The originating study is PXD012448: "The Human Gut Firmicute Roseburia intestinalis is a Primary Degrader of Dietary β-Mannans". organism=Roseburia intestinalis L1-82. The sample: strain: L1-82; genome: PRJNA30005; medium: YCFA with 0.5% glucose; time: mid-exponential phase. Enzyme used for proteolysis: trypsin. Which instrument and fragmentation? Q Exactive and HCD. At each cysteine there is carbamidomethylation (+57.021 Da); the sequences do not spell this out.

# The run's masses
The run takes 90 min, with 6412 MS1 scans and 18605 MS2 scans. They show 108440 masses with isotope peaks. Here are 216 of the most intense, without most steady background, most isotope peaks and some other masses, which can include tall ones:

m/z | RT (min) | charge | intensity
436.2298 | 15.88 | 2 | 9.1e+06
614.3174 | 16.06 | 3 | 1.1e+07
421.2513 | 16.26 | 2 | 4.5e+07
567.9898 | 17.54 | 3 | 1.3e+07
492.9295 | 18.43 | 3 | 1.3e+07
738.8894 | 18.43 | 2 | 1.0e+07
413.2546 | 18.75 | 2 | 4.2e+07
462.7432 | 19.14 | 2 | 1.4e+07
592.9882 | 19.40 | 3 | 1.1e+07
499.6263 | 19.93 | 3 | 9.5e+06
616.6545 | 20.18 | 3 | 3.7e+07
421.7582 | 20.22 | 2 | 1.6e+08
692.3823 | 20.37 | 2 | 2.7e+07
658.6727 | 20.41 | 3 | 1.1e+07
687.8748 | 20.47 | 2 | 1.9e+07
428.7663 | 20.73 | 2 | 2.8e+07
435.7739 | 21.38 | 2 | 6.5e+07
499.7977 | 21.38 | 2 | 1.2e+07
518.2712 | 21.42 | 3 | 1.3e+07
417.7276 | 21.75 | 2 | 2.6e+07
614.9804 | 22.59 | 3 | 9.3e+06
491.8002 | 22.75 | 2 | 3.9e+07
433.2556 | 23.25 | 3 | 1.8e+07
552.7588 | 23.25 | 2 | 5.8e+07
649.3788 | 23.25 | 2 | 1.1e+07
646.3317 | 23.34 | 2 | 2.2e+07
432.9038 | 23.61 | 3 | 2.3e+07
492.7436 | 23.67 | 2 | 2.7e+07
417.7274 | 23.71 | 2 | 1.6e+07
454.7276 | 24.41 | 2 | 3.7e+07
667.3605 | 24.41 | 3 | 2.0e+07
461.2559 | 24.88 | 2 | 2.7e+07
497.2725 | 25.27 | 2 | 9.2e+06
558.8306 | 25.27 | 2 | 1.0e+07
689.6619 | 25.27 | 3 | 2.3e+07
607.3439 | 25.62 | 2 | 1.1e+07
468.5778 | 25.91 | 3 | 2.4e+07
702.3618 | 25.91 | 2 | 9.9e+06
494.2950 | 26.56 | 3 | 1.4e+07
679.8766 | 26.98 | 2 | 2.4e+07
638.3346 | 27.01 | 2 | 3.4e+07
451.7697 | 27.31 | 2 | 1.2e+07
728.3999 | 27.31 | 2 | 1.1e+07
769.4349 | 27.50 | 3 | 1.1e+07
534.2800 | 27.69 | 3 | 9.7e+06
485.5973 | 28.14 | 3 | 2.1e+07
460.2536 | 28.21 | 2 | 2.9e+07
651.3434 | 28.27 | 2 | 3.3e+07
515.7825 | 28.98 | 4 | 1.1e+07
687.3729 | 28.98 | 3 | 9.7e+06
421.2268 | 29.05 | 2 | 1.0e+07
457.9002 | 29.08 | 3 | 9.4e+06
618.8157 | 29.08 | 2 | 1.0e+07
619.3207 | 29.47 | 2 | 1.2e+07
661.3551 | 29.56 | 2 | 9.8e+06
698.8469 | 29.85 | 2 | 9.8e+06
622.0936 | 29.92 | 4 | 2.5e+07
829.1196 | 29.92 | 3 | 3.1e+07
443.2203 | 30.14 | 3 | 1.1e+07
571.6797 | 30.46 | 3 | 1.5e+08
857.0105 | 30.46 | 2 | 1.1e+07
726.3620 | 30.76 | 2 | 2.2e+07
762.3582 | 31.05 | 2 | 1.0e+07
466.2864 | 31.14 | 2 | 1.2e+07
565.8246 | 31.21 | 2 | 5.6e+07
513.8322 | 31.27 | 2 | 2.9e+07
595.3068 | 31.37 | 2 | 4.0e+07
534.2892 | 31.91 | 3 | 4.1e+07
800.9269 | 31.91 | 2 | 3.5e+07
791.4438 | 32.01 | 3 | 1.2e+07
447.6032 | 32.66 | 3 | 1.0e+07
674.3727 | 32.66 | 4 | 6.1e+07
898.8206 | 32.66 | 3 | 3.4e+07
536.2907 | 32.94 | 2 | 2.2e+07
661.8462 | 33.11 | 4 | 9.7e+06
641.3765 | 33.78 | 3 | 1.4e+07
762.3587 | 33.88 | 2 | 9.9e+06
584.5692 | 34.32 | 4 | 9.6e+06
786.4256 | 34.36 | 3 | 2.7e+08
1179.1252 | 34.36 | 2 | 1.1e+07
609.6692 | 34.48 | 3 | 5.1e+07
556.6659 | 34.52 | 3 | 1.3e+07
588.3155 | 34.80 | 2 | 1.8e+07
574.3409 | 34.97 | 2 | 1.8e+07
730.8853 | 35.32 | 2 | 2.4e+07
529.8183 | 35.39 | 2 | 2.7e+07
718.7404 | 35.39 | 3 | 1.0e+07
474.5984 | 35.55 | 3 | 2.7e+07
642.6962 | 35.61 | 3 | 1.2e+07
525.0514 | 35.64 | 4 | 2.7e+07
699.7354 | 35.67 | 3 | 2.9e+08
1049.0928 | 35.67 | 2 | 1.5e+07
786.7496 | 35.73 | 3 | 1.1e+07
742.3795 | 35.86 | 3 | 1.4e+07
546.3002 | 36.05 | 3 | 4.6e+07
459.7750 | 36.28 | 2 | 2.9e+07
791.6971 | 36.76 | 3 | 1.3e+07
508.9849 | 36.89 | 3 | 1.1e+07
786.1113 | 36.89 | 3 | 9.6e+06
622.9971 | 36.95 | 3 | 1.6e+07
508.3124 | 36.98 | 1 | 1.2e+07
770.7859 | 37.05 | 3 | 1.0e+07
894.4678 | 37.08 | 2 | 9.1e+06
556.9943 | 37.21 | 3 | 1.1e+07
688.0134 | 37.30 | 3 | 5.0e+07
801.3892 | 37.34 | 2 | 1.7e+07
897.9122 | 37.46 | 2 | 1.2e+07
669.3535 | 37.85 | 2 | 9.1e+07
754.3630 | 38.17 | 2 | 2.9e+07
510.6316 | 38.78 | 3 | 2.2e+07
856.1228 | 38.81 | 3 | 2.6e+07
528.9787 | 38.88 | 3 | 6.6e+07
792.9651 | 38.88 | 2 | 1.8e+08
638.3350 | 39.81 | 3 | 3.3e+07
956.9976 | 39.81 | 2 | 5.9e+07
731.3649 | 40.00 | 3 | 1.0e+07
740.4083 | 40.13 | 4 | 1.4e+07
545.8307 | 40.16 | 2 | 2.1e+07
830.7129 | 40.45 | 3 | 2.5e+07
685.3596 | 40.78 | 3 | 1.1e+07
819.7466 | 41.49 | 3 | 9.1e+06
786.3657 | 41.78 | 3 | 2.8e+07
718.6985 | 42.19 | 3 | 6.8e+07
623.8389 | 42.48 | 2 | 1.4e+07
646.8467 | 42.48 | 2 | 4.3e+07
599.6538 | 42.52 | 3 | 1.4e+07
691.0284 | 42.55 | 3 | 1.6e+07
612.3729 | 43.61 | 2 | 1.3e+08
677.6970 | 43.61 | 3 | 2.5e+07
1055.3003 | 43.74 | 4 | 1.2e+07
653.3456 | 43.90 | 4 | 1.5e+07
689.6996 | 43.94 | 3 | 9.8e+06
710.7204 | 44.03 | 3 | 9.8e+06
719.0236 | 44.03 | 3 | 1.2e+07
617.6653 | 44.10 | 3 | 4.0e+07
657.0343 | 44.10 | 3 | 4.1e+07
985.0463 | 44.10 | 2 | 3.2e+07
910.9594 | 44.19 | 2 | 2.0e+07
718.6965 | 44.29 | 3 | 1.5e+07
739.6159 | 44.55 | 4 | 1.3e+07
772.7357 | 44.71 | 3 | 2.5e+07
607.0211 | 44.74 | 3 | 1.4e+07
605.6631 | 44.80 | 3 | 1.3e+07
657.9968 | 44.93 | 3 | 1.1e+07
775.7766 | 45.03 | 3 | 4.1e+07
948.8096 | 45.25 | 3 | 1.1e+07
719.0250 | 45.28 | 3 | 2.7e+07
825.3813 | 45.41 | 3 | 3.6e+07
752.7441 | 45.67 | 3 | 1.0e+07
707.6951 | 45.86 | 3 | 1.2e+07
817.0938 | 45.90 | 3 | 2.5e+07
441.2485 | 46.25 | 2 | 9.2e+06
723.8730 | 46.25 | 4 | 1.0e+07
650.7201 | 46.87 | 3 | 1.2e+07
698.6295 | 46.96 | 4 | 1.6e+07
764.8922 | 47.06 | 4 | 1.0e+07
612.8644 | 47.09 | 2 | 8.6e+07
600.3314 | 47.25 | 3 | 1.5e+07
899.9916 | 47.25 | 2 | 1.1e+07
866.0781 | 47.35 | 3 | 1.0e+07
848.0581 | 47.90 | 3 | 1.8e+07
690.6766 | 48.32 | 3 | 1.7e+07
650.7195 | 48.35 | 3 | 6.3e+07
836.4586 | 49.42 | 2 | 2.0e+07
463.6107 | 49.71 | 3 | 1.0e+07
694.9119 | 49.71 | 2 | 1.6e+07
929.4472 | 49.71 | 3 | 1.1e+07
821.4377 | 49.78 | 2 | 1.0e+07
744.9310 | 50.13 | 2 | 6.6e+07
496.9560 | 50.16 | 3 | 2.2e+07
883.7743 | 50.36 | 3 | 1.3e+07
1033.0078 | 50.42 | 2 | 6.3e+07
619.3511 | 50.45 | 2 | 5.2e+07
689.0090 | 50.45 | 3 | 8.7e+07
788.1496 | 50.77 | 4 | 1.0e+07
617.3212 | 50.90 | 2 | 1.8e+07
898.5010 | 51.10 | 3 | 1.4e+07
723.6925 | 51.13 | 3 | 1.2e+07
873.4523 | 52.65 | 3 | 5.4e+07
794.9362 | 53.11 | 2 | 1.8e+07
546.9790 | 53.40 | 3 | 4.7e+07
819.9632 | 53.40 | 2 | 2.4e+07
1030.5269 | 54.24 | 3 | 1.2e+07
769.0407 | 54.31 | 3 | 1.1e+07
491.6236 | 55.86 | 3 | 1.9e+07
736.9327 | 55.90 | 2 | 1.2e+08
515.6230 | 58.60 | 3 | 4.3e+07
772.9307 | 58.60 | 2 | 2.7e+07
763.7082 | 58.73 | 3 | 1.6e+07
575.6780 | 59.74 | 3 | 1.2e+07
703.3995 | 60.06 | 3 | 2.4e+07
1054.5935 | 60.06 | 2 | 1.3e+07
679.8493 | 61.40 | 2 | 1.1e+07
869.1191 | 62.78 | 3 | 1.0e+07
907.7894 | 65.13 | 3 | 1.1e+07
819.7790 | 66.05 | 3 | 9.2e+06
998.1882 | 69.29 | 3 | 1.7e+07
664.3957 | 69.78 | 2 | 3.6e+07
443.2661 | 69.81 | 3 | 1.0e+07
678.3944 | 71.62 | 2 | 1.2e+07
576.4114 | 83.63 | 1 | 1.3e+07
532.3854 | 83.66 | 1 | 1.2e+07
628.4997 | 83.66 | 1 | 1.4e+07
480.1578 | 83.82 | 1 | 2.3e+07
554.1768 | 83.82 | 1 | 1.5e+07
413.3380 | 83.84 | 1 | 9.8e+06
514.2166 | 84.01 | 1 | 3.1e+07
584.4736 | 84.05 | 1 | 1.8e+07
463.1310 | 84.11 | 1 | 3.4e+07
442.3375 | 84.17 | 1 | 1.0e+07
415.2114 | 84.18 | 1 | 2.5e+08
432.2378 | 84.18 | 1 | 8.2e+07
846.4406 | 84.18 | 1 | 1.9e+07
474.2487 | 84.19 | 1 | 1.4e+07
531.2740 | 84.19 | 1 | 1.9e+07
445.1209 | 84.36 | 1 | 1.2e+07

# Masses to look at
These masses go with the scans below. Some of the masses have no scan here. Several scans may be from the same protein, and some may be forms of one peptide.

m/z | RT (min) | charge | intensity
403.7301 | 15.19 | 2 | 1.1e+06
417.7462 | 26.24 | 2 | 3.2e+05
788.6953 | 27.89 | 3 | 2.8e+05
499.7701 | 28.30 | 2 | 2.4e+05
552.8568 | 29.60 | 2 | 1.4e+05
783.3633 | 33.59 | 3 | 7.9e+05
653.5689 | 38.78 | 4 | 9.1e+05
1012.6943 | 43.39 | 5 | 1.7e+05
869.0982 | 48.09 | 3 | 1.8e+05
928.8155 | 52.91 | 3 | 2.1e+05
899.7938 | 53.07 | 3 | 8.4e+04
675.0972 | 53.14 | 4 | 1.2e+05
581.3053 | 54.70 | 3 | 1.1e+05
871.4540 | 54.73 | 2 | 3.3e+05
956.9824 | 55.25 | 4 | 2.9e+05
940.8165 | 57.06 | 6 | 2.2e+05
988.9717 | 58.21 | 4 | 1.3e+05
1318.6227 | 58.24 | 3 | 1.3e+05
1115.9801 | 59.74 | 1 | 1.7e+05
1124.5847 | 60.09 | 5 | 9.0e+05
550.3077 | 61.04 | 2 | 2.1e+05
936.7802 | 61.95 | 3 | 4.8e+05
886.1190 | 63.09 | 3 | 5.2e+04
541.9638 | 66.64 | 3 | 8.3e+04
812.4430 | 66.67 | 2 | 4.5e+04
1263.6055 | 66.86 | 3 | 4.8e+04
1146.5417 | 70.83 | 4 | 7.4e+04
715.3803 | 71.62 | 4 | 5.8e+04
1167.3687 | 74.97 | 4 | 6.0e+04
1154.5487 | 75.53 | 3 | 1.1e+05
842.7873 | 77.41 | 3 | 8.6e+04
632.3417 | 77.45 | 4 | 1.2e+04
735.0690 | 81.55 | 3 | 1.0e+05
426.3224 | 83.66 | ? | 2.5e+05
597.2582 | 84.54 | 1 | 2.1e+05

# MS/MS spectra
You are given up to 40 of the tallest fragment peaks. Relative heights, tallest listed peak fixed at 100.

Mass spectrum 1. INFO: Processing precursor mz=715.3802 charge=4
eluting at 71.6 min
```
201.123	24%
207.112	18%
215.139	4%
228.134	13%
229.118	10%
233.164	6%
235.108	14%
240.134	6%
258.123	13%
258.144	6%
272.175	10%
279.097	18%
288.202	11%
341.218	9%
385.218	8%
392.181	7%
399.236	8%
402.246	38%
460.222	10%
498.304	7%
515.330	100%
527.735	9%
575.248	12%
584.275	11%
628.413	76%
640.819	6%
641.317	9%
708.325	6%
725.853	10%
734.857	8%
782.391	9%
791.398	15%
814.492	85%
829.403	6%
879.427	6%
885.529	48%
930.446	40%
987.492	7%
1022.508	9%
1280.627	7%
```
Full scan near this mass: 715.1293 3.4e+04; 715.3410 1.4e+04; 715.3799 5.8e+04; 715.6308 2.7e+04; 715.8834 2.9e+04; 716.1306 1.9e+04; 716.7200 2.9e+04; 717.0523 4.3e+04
Candidate sequences:
- AMKEN[Deamidated]GADVHILTSLYDIAWLLNIR picked at isotope +1 (confidence 90%)
Fragment matches: int(SL) = 201.123, int(LT) = 215.139, int(LN) = 228.134, int(DI) = 229.118, int(KE-H2O) = 240.134, int(AW) = 258.123, int(KE) = 258.144, int(YD) = 279.097, y2 = 288.202, int(LLN) = 341.218, y3-NH3 = 385.218, int(LYD) = 392.181, y6-NH3^2 = 399.236, y3 = 402.246, b4 = 460.222, y4-NH3 = 498.304, y4 = 515.330, b10^2 = 527.735, b5 = 575.248, b11^2 = 584.275, y5 = 628.413, b12^2 = 640.819, b12^2 13C = 641.317, b14-H2O^2 = 725.853, b14^2 = 734.857, b15-H2O^2 = 782.391, b15^2 = 791.398, y6 = 814.492, y7 = 885.529, b17^2 = 930.446, b19^2 = 1022.508, b12 = 1280.627

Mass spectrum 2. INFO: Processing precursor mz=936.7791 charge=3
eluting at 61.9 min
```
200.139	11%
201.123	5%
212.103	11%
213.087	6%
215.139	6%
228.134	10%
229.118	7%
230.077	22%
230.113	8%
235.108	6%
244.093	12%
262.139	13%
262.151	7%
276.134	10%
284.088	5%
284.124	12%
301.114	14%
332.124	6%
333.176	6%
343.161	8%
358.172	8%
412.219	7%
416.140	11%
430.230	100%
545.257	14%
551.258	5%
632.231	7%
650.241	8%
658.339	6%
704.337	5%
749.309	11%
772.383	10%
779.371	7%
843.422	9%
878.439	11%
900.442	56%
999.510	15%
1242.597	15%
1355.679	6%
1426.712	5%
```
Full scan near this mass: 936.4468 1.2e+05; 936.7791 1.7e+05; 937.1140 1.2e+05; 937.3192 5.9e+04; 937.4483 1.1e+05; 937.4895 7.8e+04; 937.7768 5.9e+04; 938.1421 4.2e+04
Candidate sequences:
- NDADSFVFQTQQALDQVGANLDPADK picked at isotope +1 (confidence 95%)
Fragment matches: int(QV-CO) = 200.139, int(LD-CO) = 201.123, int(QT-H2O) = 212.103, int(DP) = 213.087, int(QV) = 228.134, int(LD) = 229.118, b2 = 230.077, int(QT) = 230.113, int(SF) = 235.108, int(DQ) = 244.093, y2 = 262.139, int(FQ) = 276.134, b3-NH3 = 284.088, int(DPA) = 284.124, b3 = 301.114, y3 = 333.176, int(DQV) = 343.161, int(QTQ) = 358.172, y4-H2O = 412.219, b4 = 416.140, y4 = 430.230, y5 = 545.257, b6-H2O = 632.231, b6 = 650.241, y6 = 658.339, b7 = 749.309, y7 = 772.383, y8 = 843.422, y9 = 900.442, y10 = 999.510, y12 = 1242.597, y13 = 1355.679, y14 = 1426.712

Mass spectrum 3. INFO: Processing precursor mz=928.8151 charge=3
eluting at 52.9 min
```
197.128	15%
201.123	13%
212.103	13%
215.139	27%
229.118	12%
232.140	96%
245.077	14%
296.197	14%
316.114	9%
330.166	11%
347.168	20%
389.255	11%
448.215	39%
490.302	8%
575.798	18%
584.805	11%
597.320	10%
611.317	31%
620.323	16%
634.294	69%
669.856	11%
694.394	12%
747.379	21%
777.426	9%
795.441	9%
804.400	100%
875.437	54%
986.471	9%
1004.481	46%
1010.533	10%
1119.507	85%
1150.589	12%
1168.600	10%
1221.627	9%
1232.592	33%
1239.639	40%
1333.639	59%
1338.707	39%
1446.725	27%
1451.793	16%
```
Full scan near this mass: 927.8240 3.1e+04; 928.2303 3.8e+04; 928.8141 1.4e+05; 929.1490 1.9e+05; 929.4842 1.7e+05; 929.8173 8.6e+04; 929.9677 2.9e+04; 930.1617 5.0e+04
Candidate sequences:
- KFITGFTGSAGTAVITLDEAGLWTDGR (confidence 99%)
Fragment matches: int(IT-H2O) = 197.128, int(LD-CO) = 201.123, int(IT) = 215.139, int(LD) = 229.118, y2 = 232.140, int(DE) = 245.077, int(DEA) = 316.114, int(TLD) = 330.166, y3 = 347.168, b3 = 389.255, y4 = 448.215, b4 = 490.302, b12-H2O^2 = 575.798, b12^2 = 584.805, b13-H2O^2 = 611.317, b13^2 = 620.323, y5 = 634.294, b14^2 = 669.856, b6 = 694.394, y6 = 747.379, b7-H2O = 777.426, b7 = 795.441, y7 = 804.400, y8 = 875.437, y9-H2O = 986.471, y9 = 1004.481, b10 = 1010.533, y10 = 1119.507, b12-H2O = 1150.589, b12 = 1168.600, b13-H2O = 1221.627, y11 = 1232.592, b13 = 1239.639, y12 = 1333.639, b14 = 1338.707, y13 = 1446.725, b15 = 1451.793

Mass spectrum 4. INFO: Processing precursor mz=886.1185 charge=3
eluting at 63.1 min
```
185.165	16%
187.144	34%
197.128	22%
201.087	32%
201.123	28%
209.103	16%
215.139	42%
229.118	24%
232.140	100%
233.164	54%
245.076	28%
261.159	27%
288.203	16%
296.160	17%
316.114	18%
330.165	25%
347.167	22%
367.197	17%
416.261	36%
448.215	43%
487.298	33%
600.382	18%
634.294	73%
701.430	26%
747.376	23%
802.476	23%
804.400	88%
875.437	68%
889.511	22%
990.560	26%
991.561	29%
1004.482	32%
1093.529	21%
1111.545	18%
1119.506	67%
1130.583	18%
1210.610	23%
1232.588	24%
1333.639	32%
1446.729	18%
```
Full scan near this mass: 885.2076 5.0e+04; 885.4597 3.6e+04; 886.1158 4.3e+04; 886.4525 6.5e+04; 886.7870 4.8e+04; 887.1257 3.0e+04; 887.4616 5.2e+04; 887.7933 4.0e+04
Compared with scan 3, this peptide measures about 128.09 Da lighter. Shared peaks include that scan's y6, y7, y8, y9, y10, y11, y12 and y13. Shifted by that mass: that scan's b3 to 261.159 (b2 here), b13 to 1111.545 (b12 here), b14 to 1210.610 (b13 here).
Candidate sequences:
- FITGFTGSAGTAVITLDEAGLWTDGR (confidence 99%)
Fragment matches: int(IT-CO) = 187.144, int(IT-H2O) = 197.128, int(EA) = 201.087, int(LD-CO) = 201.123, int(IT) = 215.139, int(LD) = 229.118, y2 = 232.140, a2 = 233.164, int(DE) = 245.076, b2 = 261.159, int(DEA) = 316.114, int(TLD) = 330.165, y3 = 347.167, y4 = 448.215, y5 = 634.294, y6 = 747.376, y7 = 804.400, y8 = 875.437, y9 = 1004.482, b12-H2O = 1093.529, b12 = 1111.545, y10 = 1119.506, b13 = 1210.610, y11 = 1232.588, y12 = 1333.639, y13 = 1446.729

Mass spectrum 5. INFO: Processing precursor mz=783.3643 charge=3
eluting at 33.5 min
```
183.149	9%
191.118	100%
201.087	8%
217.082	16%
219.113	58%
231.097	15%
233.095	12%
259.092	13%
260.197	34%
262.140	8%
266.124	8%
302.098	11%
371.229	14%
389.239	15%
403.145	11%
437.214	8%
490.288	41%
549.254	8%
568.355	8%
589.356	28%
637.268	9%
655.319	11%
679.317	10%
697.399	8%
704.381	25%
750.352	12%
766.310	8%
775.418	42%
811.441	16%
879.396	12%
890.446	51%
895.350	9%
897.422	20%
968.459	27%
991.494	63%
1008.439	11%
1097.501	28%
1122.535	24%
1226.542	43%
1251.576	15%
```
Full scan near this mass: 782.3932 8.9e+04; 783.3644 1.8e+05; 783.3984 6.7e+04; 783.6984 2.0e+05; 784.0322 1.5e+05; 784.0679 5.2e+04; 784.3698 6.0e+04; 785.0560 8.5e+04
Candidate sequences:
- AFLDAHQNAEEMTDADVTELK (confidence 99%)
Fragment matches: a2 = 191.118, int(AE) = 201.087, int(TD) = 217.082, b2 = 219.113, int(TE) = 231.097, int(MT) = 233.095, int(EE) = 259.092, y2 = 260.197, int(HQ) = 266.124, int(DAD) = 302.098, y3-H2O = 371.229, y3 = 389.239, int(TDAD) = 403.145, y8-NH3^2 = 437.214, y4 = 490.288, b10^2 = 549.254, y5 = 589.356, b6 = 655.319, y6 = 704.381, y7 = 775.418, y8 = 890.446, b8 = 897.422, b9 = 968.459, y9 = 991.494, b10 = 1097.501, y10 = 1122.535, b11 = 1226.542, y11 = 1251.576

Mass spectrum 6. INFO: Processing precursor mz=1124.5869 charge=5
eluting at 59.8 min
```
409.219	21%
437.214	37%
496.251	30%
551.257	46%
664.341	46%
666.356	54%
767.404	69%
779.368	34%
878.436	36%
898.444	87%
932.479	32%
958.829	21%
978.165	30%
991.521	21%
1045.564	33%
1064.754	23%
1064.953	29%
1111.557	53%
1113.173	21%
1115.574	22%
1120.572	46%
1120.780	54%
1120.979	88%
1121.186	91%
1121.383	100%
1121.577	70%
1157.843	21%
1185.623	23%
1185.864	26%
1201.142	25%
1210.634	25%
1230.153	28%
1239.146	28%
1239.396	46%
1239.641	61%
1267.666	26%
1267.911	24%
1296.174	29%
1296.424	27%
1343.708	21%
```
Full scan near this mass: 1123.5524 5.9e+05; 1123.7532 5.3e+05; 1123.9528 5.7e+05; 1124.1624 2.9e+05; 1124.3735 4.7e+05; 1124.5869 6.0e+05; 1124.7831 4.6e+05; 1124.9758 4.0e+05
Candidate sequences: unidentified

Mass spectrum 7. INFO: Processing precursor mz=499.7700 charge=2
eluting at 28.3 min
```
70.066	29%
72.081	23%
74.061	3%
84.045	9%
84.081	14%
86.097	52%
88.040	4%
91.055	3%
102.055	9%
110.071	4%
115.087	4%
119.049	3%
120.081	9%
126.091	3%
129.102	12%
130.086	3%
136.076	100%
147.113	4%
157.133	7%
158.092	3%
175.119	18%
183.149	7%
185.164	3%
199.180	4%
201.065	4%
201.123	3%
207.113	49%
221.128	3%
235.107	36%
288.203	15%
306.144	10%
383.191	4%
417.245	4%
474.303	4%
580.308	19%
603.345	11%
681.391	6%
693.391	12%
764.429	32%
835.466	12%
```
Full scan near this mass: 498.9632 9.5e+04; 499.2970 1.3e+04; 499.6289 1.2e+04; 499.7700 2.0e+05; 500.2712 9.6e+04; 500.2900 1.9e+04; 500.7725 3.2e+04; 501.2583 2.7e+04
Candidate sequences:
- YAALYELR (confidence 99%)
Fragment matches: immonium E-H2O = 84.045, immonium L/I = 86.097, immonium E = 102.055, immonium Y = 136.076, y1-NH3 = 158.092, y1 = 175.119, a2 = 207.113, b2 = 235.107, y2 = 288.203, b3 = 306.144, y3 = 417.245, y4 = 580.308, y5 = 693.391, y6 = 764.429, y7 = 835.466

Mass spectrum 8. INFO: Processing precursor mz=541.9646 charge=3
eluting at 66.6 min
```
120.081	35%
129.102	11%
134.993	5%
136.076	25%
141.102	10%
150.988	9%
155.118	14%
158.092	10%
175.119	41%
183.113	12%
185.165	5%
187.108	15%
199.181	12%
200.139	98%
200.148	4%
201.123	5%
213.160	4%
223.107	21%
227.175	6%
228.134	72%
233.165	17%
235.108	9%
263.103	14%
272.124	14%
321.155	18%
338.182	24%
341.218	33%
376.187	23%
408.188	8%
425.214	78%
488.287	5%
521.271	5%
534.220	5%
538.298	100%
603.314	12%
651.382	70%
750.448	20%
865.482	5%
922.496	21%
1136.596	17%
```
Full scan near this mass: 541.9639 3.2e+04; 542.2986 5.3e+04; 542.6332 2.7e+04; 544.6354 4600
Candidate sequences:
- NIIFDVGDVLLSYR (confidence 99%)
Fragment matches: immonium F = 120.081, immonium Y = 136.076, y1-NH3 = 158.092, y1 = 175.119, int(LS-H2O) = 183.113, int(VL-CO) = 185.165, int(II-CO) = 199.181, a2 = 200.139, int(LS) = 201.123, int(VL) = 213.160, int(II) = 227.175, b2 = 228.134, int(FD-CO) = 235.108, int(FD) = 263.103, int(DVG) = 272.124, y2-NH3 = 321.155, y2 = 338.182, b3 = 341.218, int(IFD) = 376.187, y3-NH3 = 408.188, y3 = 425.214, b4 = 488.287, y4-NH3 = 521.271, y4 = 538.298, b5 = 603.314, y5 = 651.382, y6 = 750.448, y7 = 865.482, y8 = 922.496, y10 = 1136.596

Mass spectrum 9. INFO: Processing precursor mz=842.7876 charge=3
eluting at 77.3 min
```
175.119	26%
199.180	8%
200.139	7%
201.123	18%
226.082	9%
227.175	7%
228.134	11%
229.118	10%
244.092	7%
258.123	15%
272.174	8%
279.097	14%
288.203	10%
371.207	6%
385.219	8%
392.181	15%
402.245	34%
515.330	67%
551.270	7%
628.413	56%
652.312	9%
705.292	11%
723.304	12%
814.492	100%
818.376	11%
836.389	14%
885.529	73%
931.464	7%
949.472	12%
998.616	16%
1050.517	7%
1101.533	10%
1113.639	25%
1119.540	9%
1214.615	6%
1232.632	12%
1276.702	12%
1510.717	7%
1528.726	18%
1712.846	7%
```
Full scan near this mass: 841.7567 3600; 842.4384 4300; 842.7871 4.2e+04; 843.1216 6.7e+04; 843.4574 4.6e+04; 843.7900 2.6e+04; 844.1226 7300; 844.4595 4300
Candidate sequences:
- ENGADVHILTSLYDIAWLLNIR (confidence 99%)
Fragment matches: y1 = 175.119, int(IL-CO) = 199.180, int(LN-CO) = 200.139, int(SL) = 201.123, b2-H2O = 226.082, int(IL) = 227.175, int(LN) = 228.134, int(DI) = 229.118, b2 = 244.092, int(AW) = 258.123, int(YD) = 279.097, y2 = 288.203, int(IAW) = 371.207, y3-NH3 = 385.219, int(LYD) = 392.181, y3 = 402.245, y4 = 515.330, y5 = 628.413, b7-H2O = 705.292, b7 = 723.304, y6 = 814.492, b8-H2O = 818.376, b8 = 836.389, y7 = 885.529, b9-H2O = 931.464, b9 = 949.472, y8 = 998.616, b10 = 1050.517, y9 = 1113.639, b11-H2O = 1119.540, b12-H2O = 1232.632, y10 = 1276.702, b14-H2O = 1510.717, b14 = 1528.726, b16 = 1712.846

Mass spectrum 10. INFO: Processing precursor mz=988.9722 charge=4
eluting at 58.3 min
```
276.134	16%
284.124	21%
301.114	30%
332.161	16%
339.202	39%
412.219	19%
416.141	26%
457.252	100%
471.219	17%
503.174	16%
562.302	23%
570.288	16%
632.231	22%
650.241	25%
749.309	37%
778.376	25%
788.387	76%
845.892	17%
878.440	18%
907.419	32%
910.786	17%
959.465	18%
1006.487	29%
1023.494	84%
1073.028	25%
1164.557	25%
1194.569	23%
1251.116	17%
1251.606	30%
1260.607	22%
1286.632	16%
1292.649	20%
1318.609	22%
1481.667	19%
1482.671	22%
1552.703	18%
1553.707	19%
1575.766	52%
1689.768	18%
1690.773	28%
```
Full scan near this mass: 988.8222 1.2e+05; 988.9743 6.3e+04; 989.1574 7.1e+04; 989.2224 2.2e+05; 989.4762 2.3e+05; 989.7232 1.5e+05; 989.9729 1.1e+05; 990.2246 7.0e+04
Candidate sequences:
- NDADSFVFQTQQALDQVGANLDPADKSAVETDMNAVK (confidence 99%)
Fragment matches: int(FQ) = 276.134, int(DPA) = 284.124, b3 = 301.114, int(PADK) = 412.219, b4 = 416.141, b5 = 503.174, y5 = 562.302, int(PADKSA) = 570.288, b6-H2O = 632.231, b6 = 650.241, b7 = 749.309, y7 = 778.376, y15^2 = 788.387, y8 = 907.419, y18^2 = 959.465, y9 = 1006.487, y20^2 = 1023.494, y21^2 = 1073.028, y11 = 1164.557, y23^2 = 1194.569, y24^2 = 1251.116, y25^2 = 1286.632, y12 = 1292.649, y15 = 1575.766
Likely also present: YAPIQSGIMVTIHAYTGDQMTLDGPQR (3+, m/z 988.48): b3 = 332.161, y4 = 457.252, y12 = 1318.609, y13 = 1481.667, y14 = 1552.703, y15 = 1689.768

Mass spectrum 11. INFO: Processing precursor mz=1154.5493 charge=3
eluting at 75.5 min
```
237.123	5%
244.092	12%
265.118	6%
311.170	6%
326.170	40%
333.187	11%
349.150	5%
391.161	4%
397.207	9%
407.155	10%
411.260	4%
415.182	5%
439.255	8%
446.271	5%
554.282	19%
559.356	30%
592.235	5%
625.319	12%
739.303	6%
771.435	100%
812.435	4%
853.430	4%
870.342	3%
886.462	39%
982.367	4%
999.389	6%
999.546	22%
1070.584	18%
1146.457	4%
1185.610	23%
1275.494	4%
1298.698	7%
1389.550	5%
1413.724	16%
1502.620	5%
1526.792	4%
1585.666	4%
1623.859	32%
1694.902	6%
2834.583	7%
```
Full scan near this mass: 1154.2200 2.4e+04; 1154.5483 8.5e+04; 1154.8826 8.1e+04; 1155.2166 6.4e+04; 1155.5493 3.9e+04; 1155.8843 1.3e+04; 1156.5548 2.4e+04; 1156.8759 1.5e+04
Candidate sequences:
- NEYGQFMEFENITYAPIDLDAIDPDLLSAR picked at isotope +1 (confidence 99%)
Fragment matches: int(TY-CO) = 237.123, b2 = 244.092, int(TY) = 265.118, int(PID) = 326.170, y3 = 333.187, int(YGQ) = 349.150, int(FEN) = 391.161, int(APID) = 397.207, b3 = 407.155, int(DLDA) = 415.182, int(PIDL) = 439.255, y4 = 446.271, int(PIDLD) = 554.282, y5 = 559.356, b5 = 592.235, int(PIDLDA) = 625.319, b6 = 739.303, y7 = 771.435, y15^2 = 812.435, b7 = 870.342, y8 = 886.462, b8-NH3 = 982.367, b8 = 999.389, y9 = 999.546, y10 = 1070.584, b9 = 1146.457, y11 = 1185.610, b10 = 1275.494, y12 = 1298.698, b11 = 1389.550, y13 = 1413.724, b12 = 1502.620, y14 = 1526.792, b13-H2O = 1585.666, y15 = 1623.859, y16 = 1694.902

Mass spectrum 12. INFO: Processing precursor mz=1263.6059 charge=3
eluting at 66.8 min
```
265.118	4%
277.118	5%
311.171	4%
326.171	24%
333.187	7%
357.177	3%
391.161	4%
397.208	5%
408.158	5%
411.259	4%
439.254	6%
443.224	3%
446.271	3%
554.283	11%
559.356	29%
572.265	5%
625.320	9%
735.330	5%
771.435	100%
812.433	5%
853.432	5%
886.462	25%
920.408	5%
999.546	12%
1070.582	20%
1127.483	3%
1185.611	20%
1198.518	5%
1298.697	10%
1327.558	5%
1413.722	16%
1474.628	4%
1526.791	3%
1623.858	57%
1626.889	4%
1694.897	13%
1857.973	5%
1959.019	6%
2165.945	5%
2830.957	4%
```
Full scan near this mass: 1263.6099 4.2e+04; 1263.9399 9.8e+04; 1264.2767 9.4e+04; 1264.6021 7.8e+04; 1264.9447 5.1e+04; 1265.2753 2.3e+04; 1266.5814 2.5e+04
Candidate sequences:
- AEKNEYGQFMEFENITYAPIDLDAIDPDLLSAR (confidence 99%)
Fragment matches: int(TY) = 265.118, int(EF) = 277.118, b3-H2O = 311.171, int(PID) = 326.171, y3 = 333.187, int(ENI) = 357.177, int(FEN) = 391.161, int(APID) = 397.208, int(FME) = 408.158, int(PIDL) = 439.254, b4 = 443.224, y4 = 446.271, int(PIDLD) = 554.283, y5 = 559.356, b5 = 572.265, int(PIDLDA) = 625.320, b6 = 735.330, y7 = 771.435, y15^2 = 812.433, y8 = 886.462, b8 = 920.408, y9 = 999.546, y10 = 1070.582, y11 = 1185.611, b10 = 1198.518, y12 = 1298.697, b11 = 1327.558, y13 = 1413.722, b12 = 1474.628, y14 = 1526.791, y15 = 1623.858, y16 = 1694.897, y17 = 1857.973, y18 = 1959.019, b18 = 2165.945

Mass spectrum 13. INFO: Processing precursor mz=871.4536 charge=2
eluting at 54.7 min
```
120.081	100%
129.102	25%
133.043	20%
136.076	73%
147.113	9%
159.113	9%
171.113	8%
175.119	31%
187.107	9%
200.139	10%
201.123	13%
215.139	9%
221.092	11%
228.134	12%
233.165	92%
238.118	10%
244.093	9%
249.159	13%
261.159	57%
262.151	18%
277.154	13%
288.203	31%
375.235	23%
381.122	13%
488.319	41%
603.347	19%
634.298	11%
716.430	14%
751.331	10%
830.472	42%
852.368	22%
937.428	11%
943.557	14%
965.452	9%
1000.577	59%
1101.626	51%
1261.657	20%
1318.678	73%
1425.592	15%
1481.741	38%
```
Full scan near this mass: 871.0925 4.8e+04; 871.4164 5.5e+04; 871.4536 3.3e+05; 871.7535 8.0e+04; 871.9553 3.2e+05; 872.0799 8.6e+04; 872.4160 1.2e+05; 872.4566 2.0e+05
Candidate sequences:
- FLYGCTGLNLDILSR (confidence 99%)
Fragment matches: immonium F = 120.081, immonium C(cam) = 133.043, immonium Y = 136.076, int(GL) = 171.113, y1 = 175.119, int(LN-CO) = 200.139, int(LS) = 201.123, int(YG) = 221.092, int(LN) = 228.134, a2 = 233.165, int(LY-CO) = 249.159, b2 = 261.159, y2 = 262.151, int(LY) = 277.154, y3 = 375.235, int(YGC) = 381.122, y4 = 488.319, y5 = 603.347, y6 = 716.430, y7 = 830.472, y8 = 943.557, y9 = 1000.577, y10 = 1101.626, y11 = 1261.657, y12 = 1318.678, y13 = 1481.741

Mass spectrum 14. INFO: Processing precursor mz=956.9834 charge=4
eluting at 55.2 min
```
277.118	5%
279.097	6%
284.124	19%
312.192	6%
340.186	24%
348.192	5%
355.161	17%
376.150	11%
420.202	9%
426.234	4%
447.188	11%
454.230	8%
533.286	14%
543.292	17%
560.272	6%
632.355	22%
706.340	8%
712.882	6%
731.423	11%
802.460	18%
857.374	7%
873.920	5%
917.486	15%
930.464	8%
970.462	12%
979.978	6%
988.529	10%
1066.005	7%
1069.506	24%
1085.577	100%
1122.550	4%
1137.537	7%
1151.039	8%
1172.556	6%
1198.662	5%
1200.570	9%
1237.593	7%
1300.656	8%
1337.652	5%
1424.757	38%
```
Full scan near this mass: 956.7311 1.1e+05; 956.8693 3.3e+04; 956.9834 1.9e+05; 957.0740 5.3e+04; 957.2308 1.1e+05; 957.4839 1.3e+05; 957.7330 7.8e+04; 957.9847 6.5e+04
Candidate sequences:
- AYLEENHITTKPYDAIYDYVPEIPADAVVLMNR picked at isotope +1 (confidence 99%)
Fragment matches: int(YD) = 279.097, int(PAD) = 284.124, int(PEI) = 340.186, b3 = 348.192, int(PADA) = 355.161, int(PYD) = 376.150, y3 = 420.202, int(PYDA) = 447.188, int(PADAV) = 454.230, y4 = 533.286, y10^2 = 543.292, int(PYDAI) = 560.272, y5 = 632.355, y13^2 = 712.882, y6 = 731.423, y7 = 802.460, b7 = 857.374, b15^2 = 873.920, y8 = 917.486, b16^2 = 930.464, b8 = 970.462, y9 = 988.529, b18^2 = 1069.506, y10 = 1085.577, b19^2 = 1151.039, b10 = 1172.556, y11 = 1198.662, b20^2 = 1200.570, b11 = 1300.656, y13 = 1424.757

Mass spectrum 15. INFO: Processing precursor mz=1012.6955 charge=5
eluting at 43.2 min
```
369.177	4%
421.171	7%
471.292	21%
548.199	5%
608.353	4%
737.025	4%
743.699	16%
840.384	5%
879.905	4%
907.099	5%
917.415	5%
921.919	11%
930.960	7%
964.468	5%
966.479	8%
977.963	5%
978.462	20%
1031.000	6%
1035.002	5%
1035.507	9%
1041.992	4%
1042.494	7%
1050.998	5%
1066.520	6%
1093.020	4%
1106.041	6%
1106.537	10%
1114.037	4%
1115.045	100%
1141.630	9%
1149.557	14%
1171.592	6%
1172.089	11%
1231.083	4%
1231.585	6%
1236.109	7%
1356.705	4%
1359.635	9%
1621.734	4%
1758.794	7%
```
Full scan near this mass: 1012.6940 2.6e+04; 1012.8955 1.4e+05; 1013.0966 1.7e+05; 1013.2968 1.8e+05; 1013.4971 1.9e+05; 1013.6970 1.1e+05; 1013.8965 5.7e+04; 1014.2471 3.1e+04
Candidate sequences: unknown

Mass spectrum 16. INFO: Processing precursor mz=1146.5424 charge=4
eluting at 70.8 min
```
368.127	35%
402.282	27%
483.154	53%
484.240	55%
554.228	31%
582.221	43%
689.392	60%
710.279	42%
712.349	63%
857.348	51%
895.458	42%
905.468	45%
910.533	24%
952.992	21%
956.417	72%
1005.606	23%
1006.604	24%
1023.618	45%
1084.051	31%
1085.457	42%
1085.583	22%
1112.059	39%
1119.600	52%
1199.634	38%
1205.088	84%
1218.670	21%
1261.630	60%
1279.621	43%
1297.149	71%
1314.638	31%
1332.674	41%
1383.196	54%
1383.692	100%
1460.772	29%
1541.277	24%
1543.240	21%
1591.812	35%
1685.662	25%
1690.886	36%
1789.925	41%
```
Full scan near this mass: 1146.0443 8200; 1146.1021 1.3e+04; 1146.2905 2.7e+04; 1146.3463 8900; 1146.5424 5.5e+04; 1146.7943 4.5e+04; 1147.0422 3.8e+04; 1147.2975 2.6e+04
Candidate sequences: none found

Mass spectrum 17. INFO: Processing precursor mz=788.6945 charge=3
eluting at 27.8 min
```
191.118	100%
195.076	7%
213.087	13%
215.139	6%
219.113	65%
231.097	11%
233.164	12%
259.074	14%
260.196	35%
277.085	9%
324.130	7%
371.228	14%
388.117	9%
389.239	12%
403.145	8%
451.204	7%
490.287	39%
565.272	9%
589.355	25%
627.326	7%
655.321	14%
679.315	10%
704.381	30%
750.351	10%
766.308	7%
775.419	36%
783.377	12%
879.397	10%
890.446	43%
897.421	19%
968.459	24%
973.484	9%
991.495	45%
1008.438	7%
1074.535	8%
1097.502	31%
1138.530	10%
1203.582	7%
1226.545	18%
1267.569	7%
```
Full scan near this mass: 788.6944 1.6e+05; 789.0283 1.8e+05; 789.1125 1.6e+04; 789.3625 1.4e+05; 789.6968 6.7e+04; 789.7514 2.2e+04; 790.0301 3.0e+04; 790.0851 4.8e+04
Compared with scan 5, the neutral mass is about 15.99 Da heavier. Shared peaks include that scan's y2, y3, y4, y5, y6, y7, y8 and y9. Shifted by that mass: scan 5's y10 to 1138.530, y11 to 1267.569.
Candidate sequences:
- AFLDAHQNAEEM[Oxidation]TDADVTELK (confidence 99%)
Fragment matches: a2 = 191.118, int(TE-H2O) = 213.087, b2 = 219.113, int(TE) = 231.097, int(EM[Oxidation]-H2O) = 259.074, y2 = 260.196, int(EM[Oxidation]) = 277.085, int(DAH) = 324.130, y3-H2O = 371.228, y3 = 389.239, int(TDAD) = 403.145, int(AHQN) = 451.204, y4 = 490.287, y5 = 589.355, a6 = 627.326, b6 = 655.321, y6 = 704.381, y7 = 775.419, b7 = 783.377, y8 = 890.446, b8 = 897.421, b9 = 968.459, y9-H2O = 973.484, y9 = 991.495, y10-CH4SO = 1074.535, b10 = 1097.502, y10 = 1138.530, b11 = 1226.545, y11 = 1267.569

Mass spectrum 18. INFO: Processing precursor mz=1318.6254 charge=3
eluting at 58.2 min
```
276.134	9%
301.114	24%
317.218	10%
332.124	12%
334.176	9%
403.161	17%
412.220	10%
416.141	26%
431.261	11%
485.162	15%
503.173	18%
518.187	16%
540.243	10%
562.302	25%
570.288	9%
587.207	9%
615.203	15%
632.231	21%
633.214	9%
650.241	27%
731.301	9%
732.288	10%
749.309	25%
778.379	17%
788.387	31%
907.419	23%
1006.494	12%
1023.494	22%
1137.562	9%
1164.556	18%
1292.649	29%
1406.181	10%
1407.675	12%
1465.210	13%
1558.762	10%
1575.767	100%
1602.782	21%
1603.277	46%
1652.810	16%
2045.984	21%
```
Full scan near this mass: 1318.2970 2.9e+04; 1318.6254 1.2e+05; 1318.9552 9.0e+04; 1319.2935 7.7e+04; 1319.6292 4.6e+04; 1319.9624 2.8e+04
Candidate sequences:
- NDADSFVFQTQQALDQVGANLDPADKSAVETDMNAVK picked at isotope +1 (confidence 65%)
- NDADSFVFQ[Deamidated]TQQALDQVGANLDPADKSAVETDMNAVK (confidence 15%)
Fragment matches for the first candidate: int(FQ) = 276.134, b3 = 301.114, y3 = 317.218, int(SFV) = 334.176, int(PADK) = 412.220, b4 = 416.141, y4 = 431.261, b5-H2O = 485.162, b5 = 503.173, y5 = 562.302, int(PADKSA) = 570.288, b6-H2O = 632.231, b6-NH3 = 633.214, b6 = 650.241, b7-H2O = 731.301, b7-NH3 = 732.288, b7 = 749.309, y7 = 778.379, y15^2 = 788.387, y8 = 907.419, y9 = 1006.494, y20^2 = 1023.494, y11 = 1164.556, y12 = 1292.649, y27-NH3^2 = 1406.181, y13 = 1407.675, y28^2 = 1465.210, y15 = 1575.767, y30^2 = 1602.782, y30^2 13C = 1603.277, y20 = 2045.984

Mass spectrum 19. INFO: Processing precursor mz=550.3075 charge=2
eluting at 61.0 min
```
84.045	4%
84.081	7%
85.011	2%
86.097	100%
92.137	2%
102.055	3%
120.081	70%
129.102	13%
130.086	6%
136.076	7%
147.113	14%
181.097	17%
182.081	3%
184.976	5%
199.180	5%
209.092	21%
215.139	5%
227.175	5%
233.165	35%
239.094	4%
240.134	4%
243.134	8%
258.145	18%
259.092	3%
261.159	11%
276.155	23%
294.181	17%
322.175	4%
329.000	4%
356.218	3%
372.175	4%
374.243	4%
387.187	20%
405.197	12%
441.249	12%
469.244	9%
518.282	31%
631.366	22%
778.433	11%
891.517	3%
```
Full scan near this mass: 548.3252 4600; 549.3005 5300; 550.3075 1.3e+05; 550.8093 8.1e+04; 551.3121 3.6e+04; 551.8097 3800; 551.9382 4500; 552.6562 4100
Candidate sequences:
- [Gln->pyro-Glu]-QPLFILEEK (confidence 99%)
Fragment matches: a1 = 84.045, immonium K-NH3 = 84.081, immonium L/I = 86.097, immonium E = 102.055, immonium F = 120.081, y1-H2O = 129.102, y1-NH3 = 130.086, y1 = 147.113, a2 = 181.097, int(IL-CO) = 199.180, b2 = 209.092, int(LE-CO) = 215.139, int(IL) = 227.175, int(LF-CO) = 233.165, int(LE) = 243.134, y2-H2O = 258.145, int(EE) = 259.092, int(LF) = 261.159, y2 = 276.155, a3 = 294.181, b3 = 322.175, int(ILE) = 356.218, int(LEE) = 372.175, int(LFI) = 374.243, y3-H2O = 387.187, y3 = 405.197, a4 = 441.249, b4 = 469.244, y4 = 518.282, y5 = 631.366, y6 = 778.433, y7 = 891.517

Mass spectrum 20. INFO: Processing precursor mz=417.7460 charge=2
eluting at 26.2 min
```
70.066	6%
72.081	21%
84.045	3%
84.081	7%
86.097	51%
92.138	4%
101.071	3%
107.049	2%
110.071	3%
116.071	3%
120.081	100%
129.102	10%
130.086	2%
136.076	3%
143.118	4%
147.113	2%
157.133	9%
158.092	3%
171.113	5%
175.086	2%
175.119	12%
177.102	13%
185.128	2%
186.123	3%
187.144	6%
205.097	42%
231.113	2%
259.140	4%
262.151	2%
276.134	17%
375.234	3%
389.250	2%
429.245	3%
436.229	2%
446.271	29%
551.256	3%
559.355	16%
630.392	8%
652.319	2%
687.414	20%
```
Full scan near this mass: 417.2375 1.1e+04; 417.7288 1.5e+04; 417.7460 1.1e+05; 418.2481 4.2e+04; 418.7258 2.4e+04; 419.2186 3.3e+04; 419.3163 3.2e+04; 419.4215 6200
Candidate sequences:
- FGALGLTR (confidence 99%)
Fragment matches: immonium L/I = 86.097, immonium F = 120.081, int(LG-CO) = 143.118, int(AL-CO) = 157.133, y1-NH3 = 158.092, int(LG) = 171.113, y1 = 175.119, a2 = 177.102, int(AL) = 185.128, b2 = 205.097, y2-NH3 = 259.140, b3 = 276.134, y3 = 389.250, y4-NH3 = 429.245, y4 = 446.271, y5 = 559.355, y6 = 630.392, y7 = 687.414

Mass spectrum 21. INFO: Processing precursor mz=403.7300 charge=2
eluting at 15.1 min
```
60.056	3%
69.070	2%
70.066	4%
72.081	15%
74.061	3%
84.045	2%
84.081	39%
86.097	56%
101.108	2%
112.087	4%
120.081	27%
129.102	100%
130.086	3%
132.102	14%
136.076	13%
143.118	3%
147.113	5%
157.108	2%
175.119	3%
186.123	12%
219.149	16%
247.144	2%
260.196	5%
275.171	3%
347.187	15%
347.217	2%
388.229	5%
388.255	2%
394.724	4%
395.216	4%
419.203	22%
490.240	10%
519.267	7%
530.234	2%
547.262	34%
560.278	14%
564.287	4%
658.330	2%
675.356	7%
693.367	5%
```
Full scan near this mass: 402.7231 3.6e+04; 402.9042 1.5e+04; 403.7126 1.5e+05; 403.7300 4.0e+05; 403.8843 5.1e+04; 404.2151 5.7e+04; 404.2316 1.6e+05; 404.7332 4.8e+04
Candidate sequences: no confident match

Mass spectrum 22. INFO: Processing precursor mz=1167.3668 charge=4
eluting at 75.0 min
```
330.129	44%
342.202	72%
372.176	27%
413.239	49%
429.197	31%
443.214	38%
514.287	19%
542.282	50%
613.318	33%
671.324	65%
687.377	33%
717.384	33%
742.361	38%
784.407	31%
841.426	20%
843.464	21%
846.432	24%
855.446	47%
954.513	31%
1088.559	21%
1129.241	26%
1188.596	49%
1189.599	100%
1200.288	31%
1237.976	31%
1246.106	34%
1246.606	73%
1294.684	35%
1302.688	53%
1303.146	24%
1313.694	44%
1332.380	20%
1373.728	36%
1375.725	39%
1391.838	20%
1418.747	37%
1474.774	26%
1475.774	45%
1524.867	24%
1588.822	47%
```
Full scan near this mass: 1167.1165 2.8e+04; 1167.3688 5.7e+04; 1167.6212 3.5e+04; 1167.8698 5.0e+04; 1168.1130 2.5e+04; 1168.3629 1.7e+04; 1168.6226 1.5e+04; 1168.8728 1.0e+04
Candidate sequences: unassigned

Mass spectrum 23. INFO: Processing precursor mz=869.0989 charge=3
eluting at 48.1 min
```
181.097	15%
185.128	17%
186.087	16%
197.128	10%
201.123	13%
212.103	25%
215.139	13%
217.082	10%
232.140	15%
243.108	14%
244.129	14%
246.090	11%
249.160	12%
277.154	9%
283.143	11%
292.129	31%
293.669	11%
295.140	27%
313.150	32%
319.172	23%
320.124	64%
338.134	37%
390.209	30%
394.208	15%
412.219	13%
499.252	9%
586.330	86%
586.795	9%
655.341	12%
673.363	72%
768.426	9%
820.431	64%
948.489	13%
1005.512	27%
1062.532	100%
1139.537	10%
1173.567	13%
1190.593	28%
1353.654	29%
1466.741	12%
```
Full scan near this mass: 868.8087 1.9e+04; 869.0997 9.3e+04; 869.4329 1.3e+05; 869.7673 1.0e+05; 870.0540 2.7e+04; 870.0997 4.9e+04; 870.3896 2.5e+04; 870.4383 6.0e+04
Candidate sequences:
- SSYFPNTVSGVIYQGGQFSPVASGR (confidence 99%)
Fragment matches: int(QG) = 186.087, int(PV) = 197.128, int(TV) = 201.123, int(PN) = 212.103, y2 = 232.140, int(QGG) = 243.108, int(VSG) = 244.129, int(IY-CO) = 249.160, int(IY) = 277.154, int(YQ) = 292.129, y6^2 = 293.669, int(PNT-H2O) = 295.140, int(PNT) = 313.150, y3 = 319.172, b3-H2O = 320.124, b3 = 338.134, y4 = 390.209, int(PNTV) = 412.219, int(PNTVS) = 499.252, y6 = 586.330, y12-H2O^2 = 586.795, y7 = 673.363, y8 = 820.431, y9 = 948.489, y10 = 1005.512, y11 = 1062.532, b11 = 1139.537, y12-NH3 = 1173.567, y12 = 1190.593, y13 = 1353.654, y14 = 1466.741

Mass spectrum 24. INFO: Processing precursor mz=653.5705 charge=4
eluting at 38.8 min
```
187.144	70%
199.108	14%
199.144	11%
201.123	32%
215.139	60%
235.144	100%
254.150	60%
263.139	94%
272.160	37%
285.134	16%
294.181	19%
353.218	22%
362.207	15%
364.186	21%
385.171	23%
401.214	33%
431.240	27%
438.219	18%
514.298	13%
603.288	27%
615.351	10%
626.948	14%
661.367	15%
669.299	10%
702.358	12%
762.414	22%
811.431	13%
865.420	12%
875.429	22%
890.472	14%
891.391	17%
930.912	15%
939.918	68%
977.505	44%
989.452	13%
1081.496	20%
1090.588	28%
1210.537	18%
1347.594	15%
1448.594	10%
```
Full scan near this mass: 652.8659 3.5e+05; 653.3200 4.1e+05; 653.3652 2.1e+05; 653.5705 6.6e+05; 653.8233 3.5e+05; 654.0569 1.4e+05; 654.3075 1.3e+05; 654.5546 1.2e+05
Candidate sequences:
- GITVYVVPTADFHESEYVGDHFK picked at isotope +1 (confidence 99%)
Fragment matches: b3-H2O = 254.150, b3 = 272.160, y2 = 294.181, b4-H2O = 353.218, int(VYV) = 362.207, int(TVY) = 364.186, int(PTAD) = 385.171, y3 = 431.240, y5 = 603.288, b6-H2O = 615.351, y16^3 = 626.948, int(PTADFH) = 669.299, y6 = 702.358, y7 = 865.420, y15^2 = 891.391, y16-H2O^2 = 930.912, y16^2 = 939.918, y17^2 = 989.452, y9 = 1081.496, y10 = 1210.537, y11 = 1347.594

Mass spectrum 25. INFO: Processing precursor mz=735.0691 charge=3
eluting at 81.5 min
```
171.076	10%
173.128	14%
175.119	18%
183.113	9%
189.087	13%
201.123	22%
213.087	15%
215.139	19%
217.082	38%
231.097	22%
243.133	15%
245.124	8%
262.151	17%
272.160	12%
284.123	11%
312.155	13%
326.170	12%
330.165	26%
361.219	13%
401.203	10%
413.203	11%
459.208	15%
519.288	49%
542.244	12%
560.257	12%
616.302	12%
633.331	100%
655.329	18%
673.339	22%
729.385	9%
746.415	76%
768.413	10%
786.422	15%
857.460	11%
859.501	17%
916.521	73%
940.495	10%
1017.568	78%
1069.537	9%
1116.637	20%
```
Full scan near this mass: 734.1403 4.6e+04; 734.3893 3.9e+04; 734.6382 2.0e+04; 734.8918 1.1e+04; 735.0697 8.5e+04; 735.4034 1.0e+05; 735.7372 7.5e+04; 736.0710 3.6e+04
Candidate sequences:
- TDLETLLATEVTGLLNGTVSR (confidence 99%)
Fragment matches: int(VT-CO) = 173.128, y1 = 175.119, int(VT-H2O) = 183.113, a2 = 189.087, int(VT) = 201.123, int(ET-H2O) = 213.087, int(TL) = 215.139, b2 = 217.082, int(ET) = 231.097, int(LE) = 243.133, y2-NH3 = 245.124, y2 = 262.151, int(TGL) = 272.160, b3-H2O = 312.155, b3 = 330.165, y3 = 361.219, int(ATEV) = 401.203, b4 = 459.208, y5 = 519.288, b5-H2O = 542.244, b5 = 560.257, y6-NH3 = 616.302, y6 = 633.331, b6-H2O = 655.329, b6 = 673.339, parent-NH3^3 = 729.385, y7 = 746.415, b7-H2O = 768.413, b7 = 786.422, b8 = 857.460, y8 = 859.501, y9 = 916.521, b9-H2O = 940.495, y10 = 1017.568, b10-H2O = 1069.537, y11 = 1116.637

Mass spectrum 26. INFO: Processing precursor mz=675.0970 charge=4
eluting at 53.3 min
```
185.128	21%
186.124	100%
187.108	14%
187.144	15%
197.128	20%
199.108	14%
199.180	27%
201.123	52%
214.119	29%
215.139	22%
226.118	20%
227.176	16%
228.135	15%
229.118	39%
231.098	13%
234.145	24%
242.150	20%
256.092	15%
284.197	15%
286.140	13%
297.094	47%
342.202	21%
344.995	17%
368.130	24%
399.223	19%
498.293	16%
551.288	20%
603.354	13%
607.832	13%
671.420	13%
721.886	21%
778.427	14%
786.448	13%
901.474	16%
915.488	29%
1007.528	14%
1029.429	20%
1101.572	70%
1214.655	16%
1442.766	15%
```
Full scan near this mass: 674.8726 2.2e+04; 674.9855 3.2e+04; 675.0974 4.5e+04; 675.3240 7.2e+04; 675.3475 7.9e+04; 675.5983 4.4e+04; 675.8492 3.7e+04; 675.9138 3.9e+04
Candidate sequences:
- NVSM[Oxidation]HVTEDLIDLIWEDRPALSK (confidence 99%)
Fragment matches: int(AL) = 185.128, a2 = 186.124, int(VS) = 187.108, int(LI-CO) = 199.180, y4-NH3^2 = 201.123, b2 = 214.119, int(LI) = 227.176, int(DL) = 229.118, int(TE) = 231.098, y2 = 234.145, int(DLI) = 342.202, y5-NH3 = 498.293, y9^2 = 551.288, y10^2 = 607.832, y6 = 671.420, y12^2 = 721.886, y13^2 = 778.427, y7 = 786.448, y8 = 915.488, y17^2 = 1007.528, b9 = 1029.429, y9 = 1101.572, y10 = 1214.655, y12 = 1442.766

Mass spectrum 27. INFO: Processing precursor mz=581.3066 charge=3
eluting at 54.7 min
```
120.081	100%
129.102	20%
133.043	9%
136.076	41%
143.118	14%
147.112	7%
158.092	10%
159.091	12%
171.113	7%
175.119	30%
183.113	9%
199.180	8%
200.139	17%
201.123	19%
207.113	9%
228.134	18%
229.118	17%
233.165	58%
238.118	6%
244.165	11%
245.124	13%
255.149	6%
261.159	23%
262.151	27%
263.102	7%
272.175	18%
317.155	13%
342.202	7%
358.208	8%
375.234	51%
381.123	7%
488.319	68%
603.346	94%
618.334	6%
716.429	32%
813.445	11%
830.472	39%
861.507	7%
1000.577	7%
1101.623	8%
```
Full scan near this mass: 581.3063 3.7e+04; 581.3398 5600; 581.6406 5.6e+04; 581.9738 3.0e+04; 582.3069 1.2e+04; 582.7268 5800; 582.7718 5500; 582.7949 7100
The same neutral mass as scan 13, at another charge and at about the same time. Recurring here: scan 13's y2, y3, y4, y5, y6, y7, y9 and y10.
Candidate sequences:
- FLYGCTGLNLDILSR (confidence 99%)
Fragment matches: immonium F = 120.081, immonium C(cam) = 133.043, immonium Y = 136.076, int(GL-CO) = 143.118, y1-NH3 = 158.092, int(GL) = 171.113, y1 = 175.119, int(LS-H2O) = 183.113, int(LN-CO) = 200.139, int(LS) = 201.123, int(LN) = 228.134, int(LD) = 229.118, a2 = 233.165, y2-NH3 = 245.124, b2 = 261.159, y2 = 262.151, int(LDI) = 342.202, y3-NH3 = 358.208, y3 = 375.234, int(YGC) = 381.123, y4 = 488.319, y5 = 603.346, y6 = 716.429, y7-NH3 = 813.445, y7 = 830.472, y9 = 1000.577, y10 = 1101.623

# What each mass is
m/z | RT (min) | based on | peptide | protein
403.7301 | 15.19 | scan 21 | unassigned | -
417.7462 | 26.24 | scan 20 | FGALGLTR | Uncharacterized protein (C7GFU5)
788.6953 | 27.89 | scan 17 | AFLDAHQNAEEM[Oxidation]TDADVTELK | dnaK
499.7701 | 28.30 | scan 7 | YAALYELR | Uncharacterized protein (C7GFU5)
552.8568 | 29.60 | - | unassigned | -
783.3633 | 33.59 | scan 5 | AFLDAHQNAEEMTDADVTELK | dnaK
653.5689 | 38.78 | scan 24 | GITVYVVPTADFHESEYVGDHFK picked at isotope +1 | Aminopeptidase (C7GEY3)
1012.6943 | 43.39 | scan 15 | unassigned | -
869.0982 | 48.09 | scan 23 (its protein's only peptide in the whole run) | SSYFPNTVSGVIYQGGQFSPVASGR | Cell Wall Hydrolase (C7G584) (rests on one peptide)
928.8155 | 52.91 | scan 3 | KFITGFTGSAGTAVITLDEAGLWTDGR | Aminopeptidase (C7GEY3)
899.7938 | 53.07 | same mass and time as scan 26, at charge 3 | NVSM[Oxidation]HVTEDLIDLIWEDRPALSK | Aminopeptidase (C7GEY3)
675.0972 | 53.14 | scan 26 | NVSM[Oxidation]HVTEDLIDLIWEDRPALSK | Aminopeptidase (C7GEY3)
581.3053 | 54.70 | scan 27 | FLYGCTGLNLDILSR | Aminopeptidase (C7GEY3)
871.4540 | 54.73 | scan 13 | FLYGCTGLNLDILSR | Aminopeptidase (C7GEY3)
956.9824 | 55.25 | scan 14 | AYLEENHITTKPYDAIYDYVPEIPADAVVLMNR picked at isotope +1 | Aminopeptidase (C7GEY3)
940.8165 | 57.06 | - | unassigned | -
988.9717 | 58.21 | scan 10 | NDADSFVFQTQQALDQVGANLDPADKSAVETDMNAVK | dnaK
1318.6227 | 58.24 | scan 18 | NDADSFVFQTQQALDQVGANLDPADKSAVETDMNAVK picked at isotope +1 (uncertain) | dnaK, if the peptide is right
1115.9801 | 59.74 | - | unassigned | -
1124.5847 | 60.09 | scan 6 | unassigned | -
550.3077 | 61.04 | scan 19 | [Gln->pyro-Glu]-QPLFILEEK | Aminopeptidase (C7GEY3)
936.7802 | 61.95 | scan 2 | NDADSFVFQTQQALDQVGANLDPADK picked at isotope +1 | dnaK
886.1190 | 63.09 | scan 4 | FITGFTGSAGTAVITLDEAGLWTDGR | Aminopeptidase (C7GEY3)
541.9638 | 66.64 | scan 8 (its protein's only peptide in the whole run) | NIIFDVGDVLLSYR | HAD hydrolase, family IA, variant 3 (C7G5R2) (rests on one peptide)
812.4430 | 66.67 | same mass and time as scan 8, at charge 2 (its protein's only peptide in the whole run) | NIIFDVGDVLLSYR | HAD hydrolase, family IA, variant 3 (C7G5R2) (rests on one peptide)
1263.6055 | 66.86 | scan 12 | AEKNEYGQFMEFENITYAPIDLDAIDPDLLSAR | Aminopeptidase (C7GEY3)
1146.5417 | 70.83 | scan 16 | unassigned | -
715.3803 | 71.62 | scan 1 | AMKEN[Deamidated]GADVHILTSLYDIAWLLNIR picked at isotope +1 | Aminopeptidase (C7GEY3)
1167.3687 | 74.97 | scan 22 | unassigned | -
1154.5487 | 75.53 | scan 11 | NEYGQFMEFENITYAPIDLDAIDPDLLSAR picked at isotope +1 | Aminopeptidase (C7GEY3)
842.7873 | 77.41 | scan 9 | ENGADVHILTSLYDIAWLLNIR | Aminopeptidase (C7GEY3)
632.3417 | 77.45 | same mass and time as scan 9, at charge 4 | ENGADVHILTSLYDIAWLLNIR | Aminopeptidase (C7GEY3)
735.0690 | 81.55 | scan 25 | TDLETLLATEVTGLLNGTVSR | Uncharacterized protein (C7GFU5)
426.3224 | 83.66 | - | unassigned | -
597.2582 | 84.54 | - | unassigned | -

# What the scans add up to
- Scans 1, 3, 4, 9, 11, 12, 13, 14, 19, 24, 26 and 27: 11 peptides of Aminopeptidase (RIL182_03091, C7GEY3). These scans cover residues 17-39, 42-68, 132-163, 179-203, 239-271, 439-453 and 529-561 of its 596 residues.
- Scans 2, 5, 10 and 17: 3 peptides of Chaperone protein DnaK (dnaK, C7GAI2). These scans cover residues 510-567 of its 627 residues. Scan 18 may belong here too.
- Scans 7, 20 and 25: 3 peptides of Uncharacterized protein (ROSINTL182_08802, C7GFU5). These scans cover residues 223-243, 250-257 and 274-281 of its 345 residues.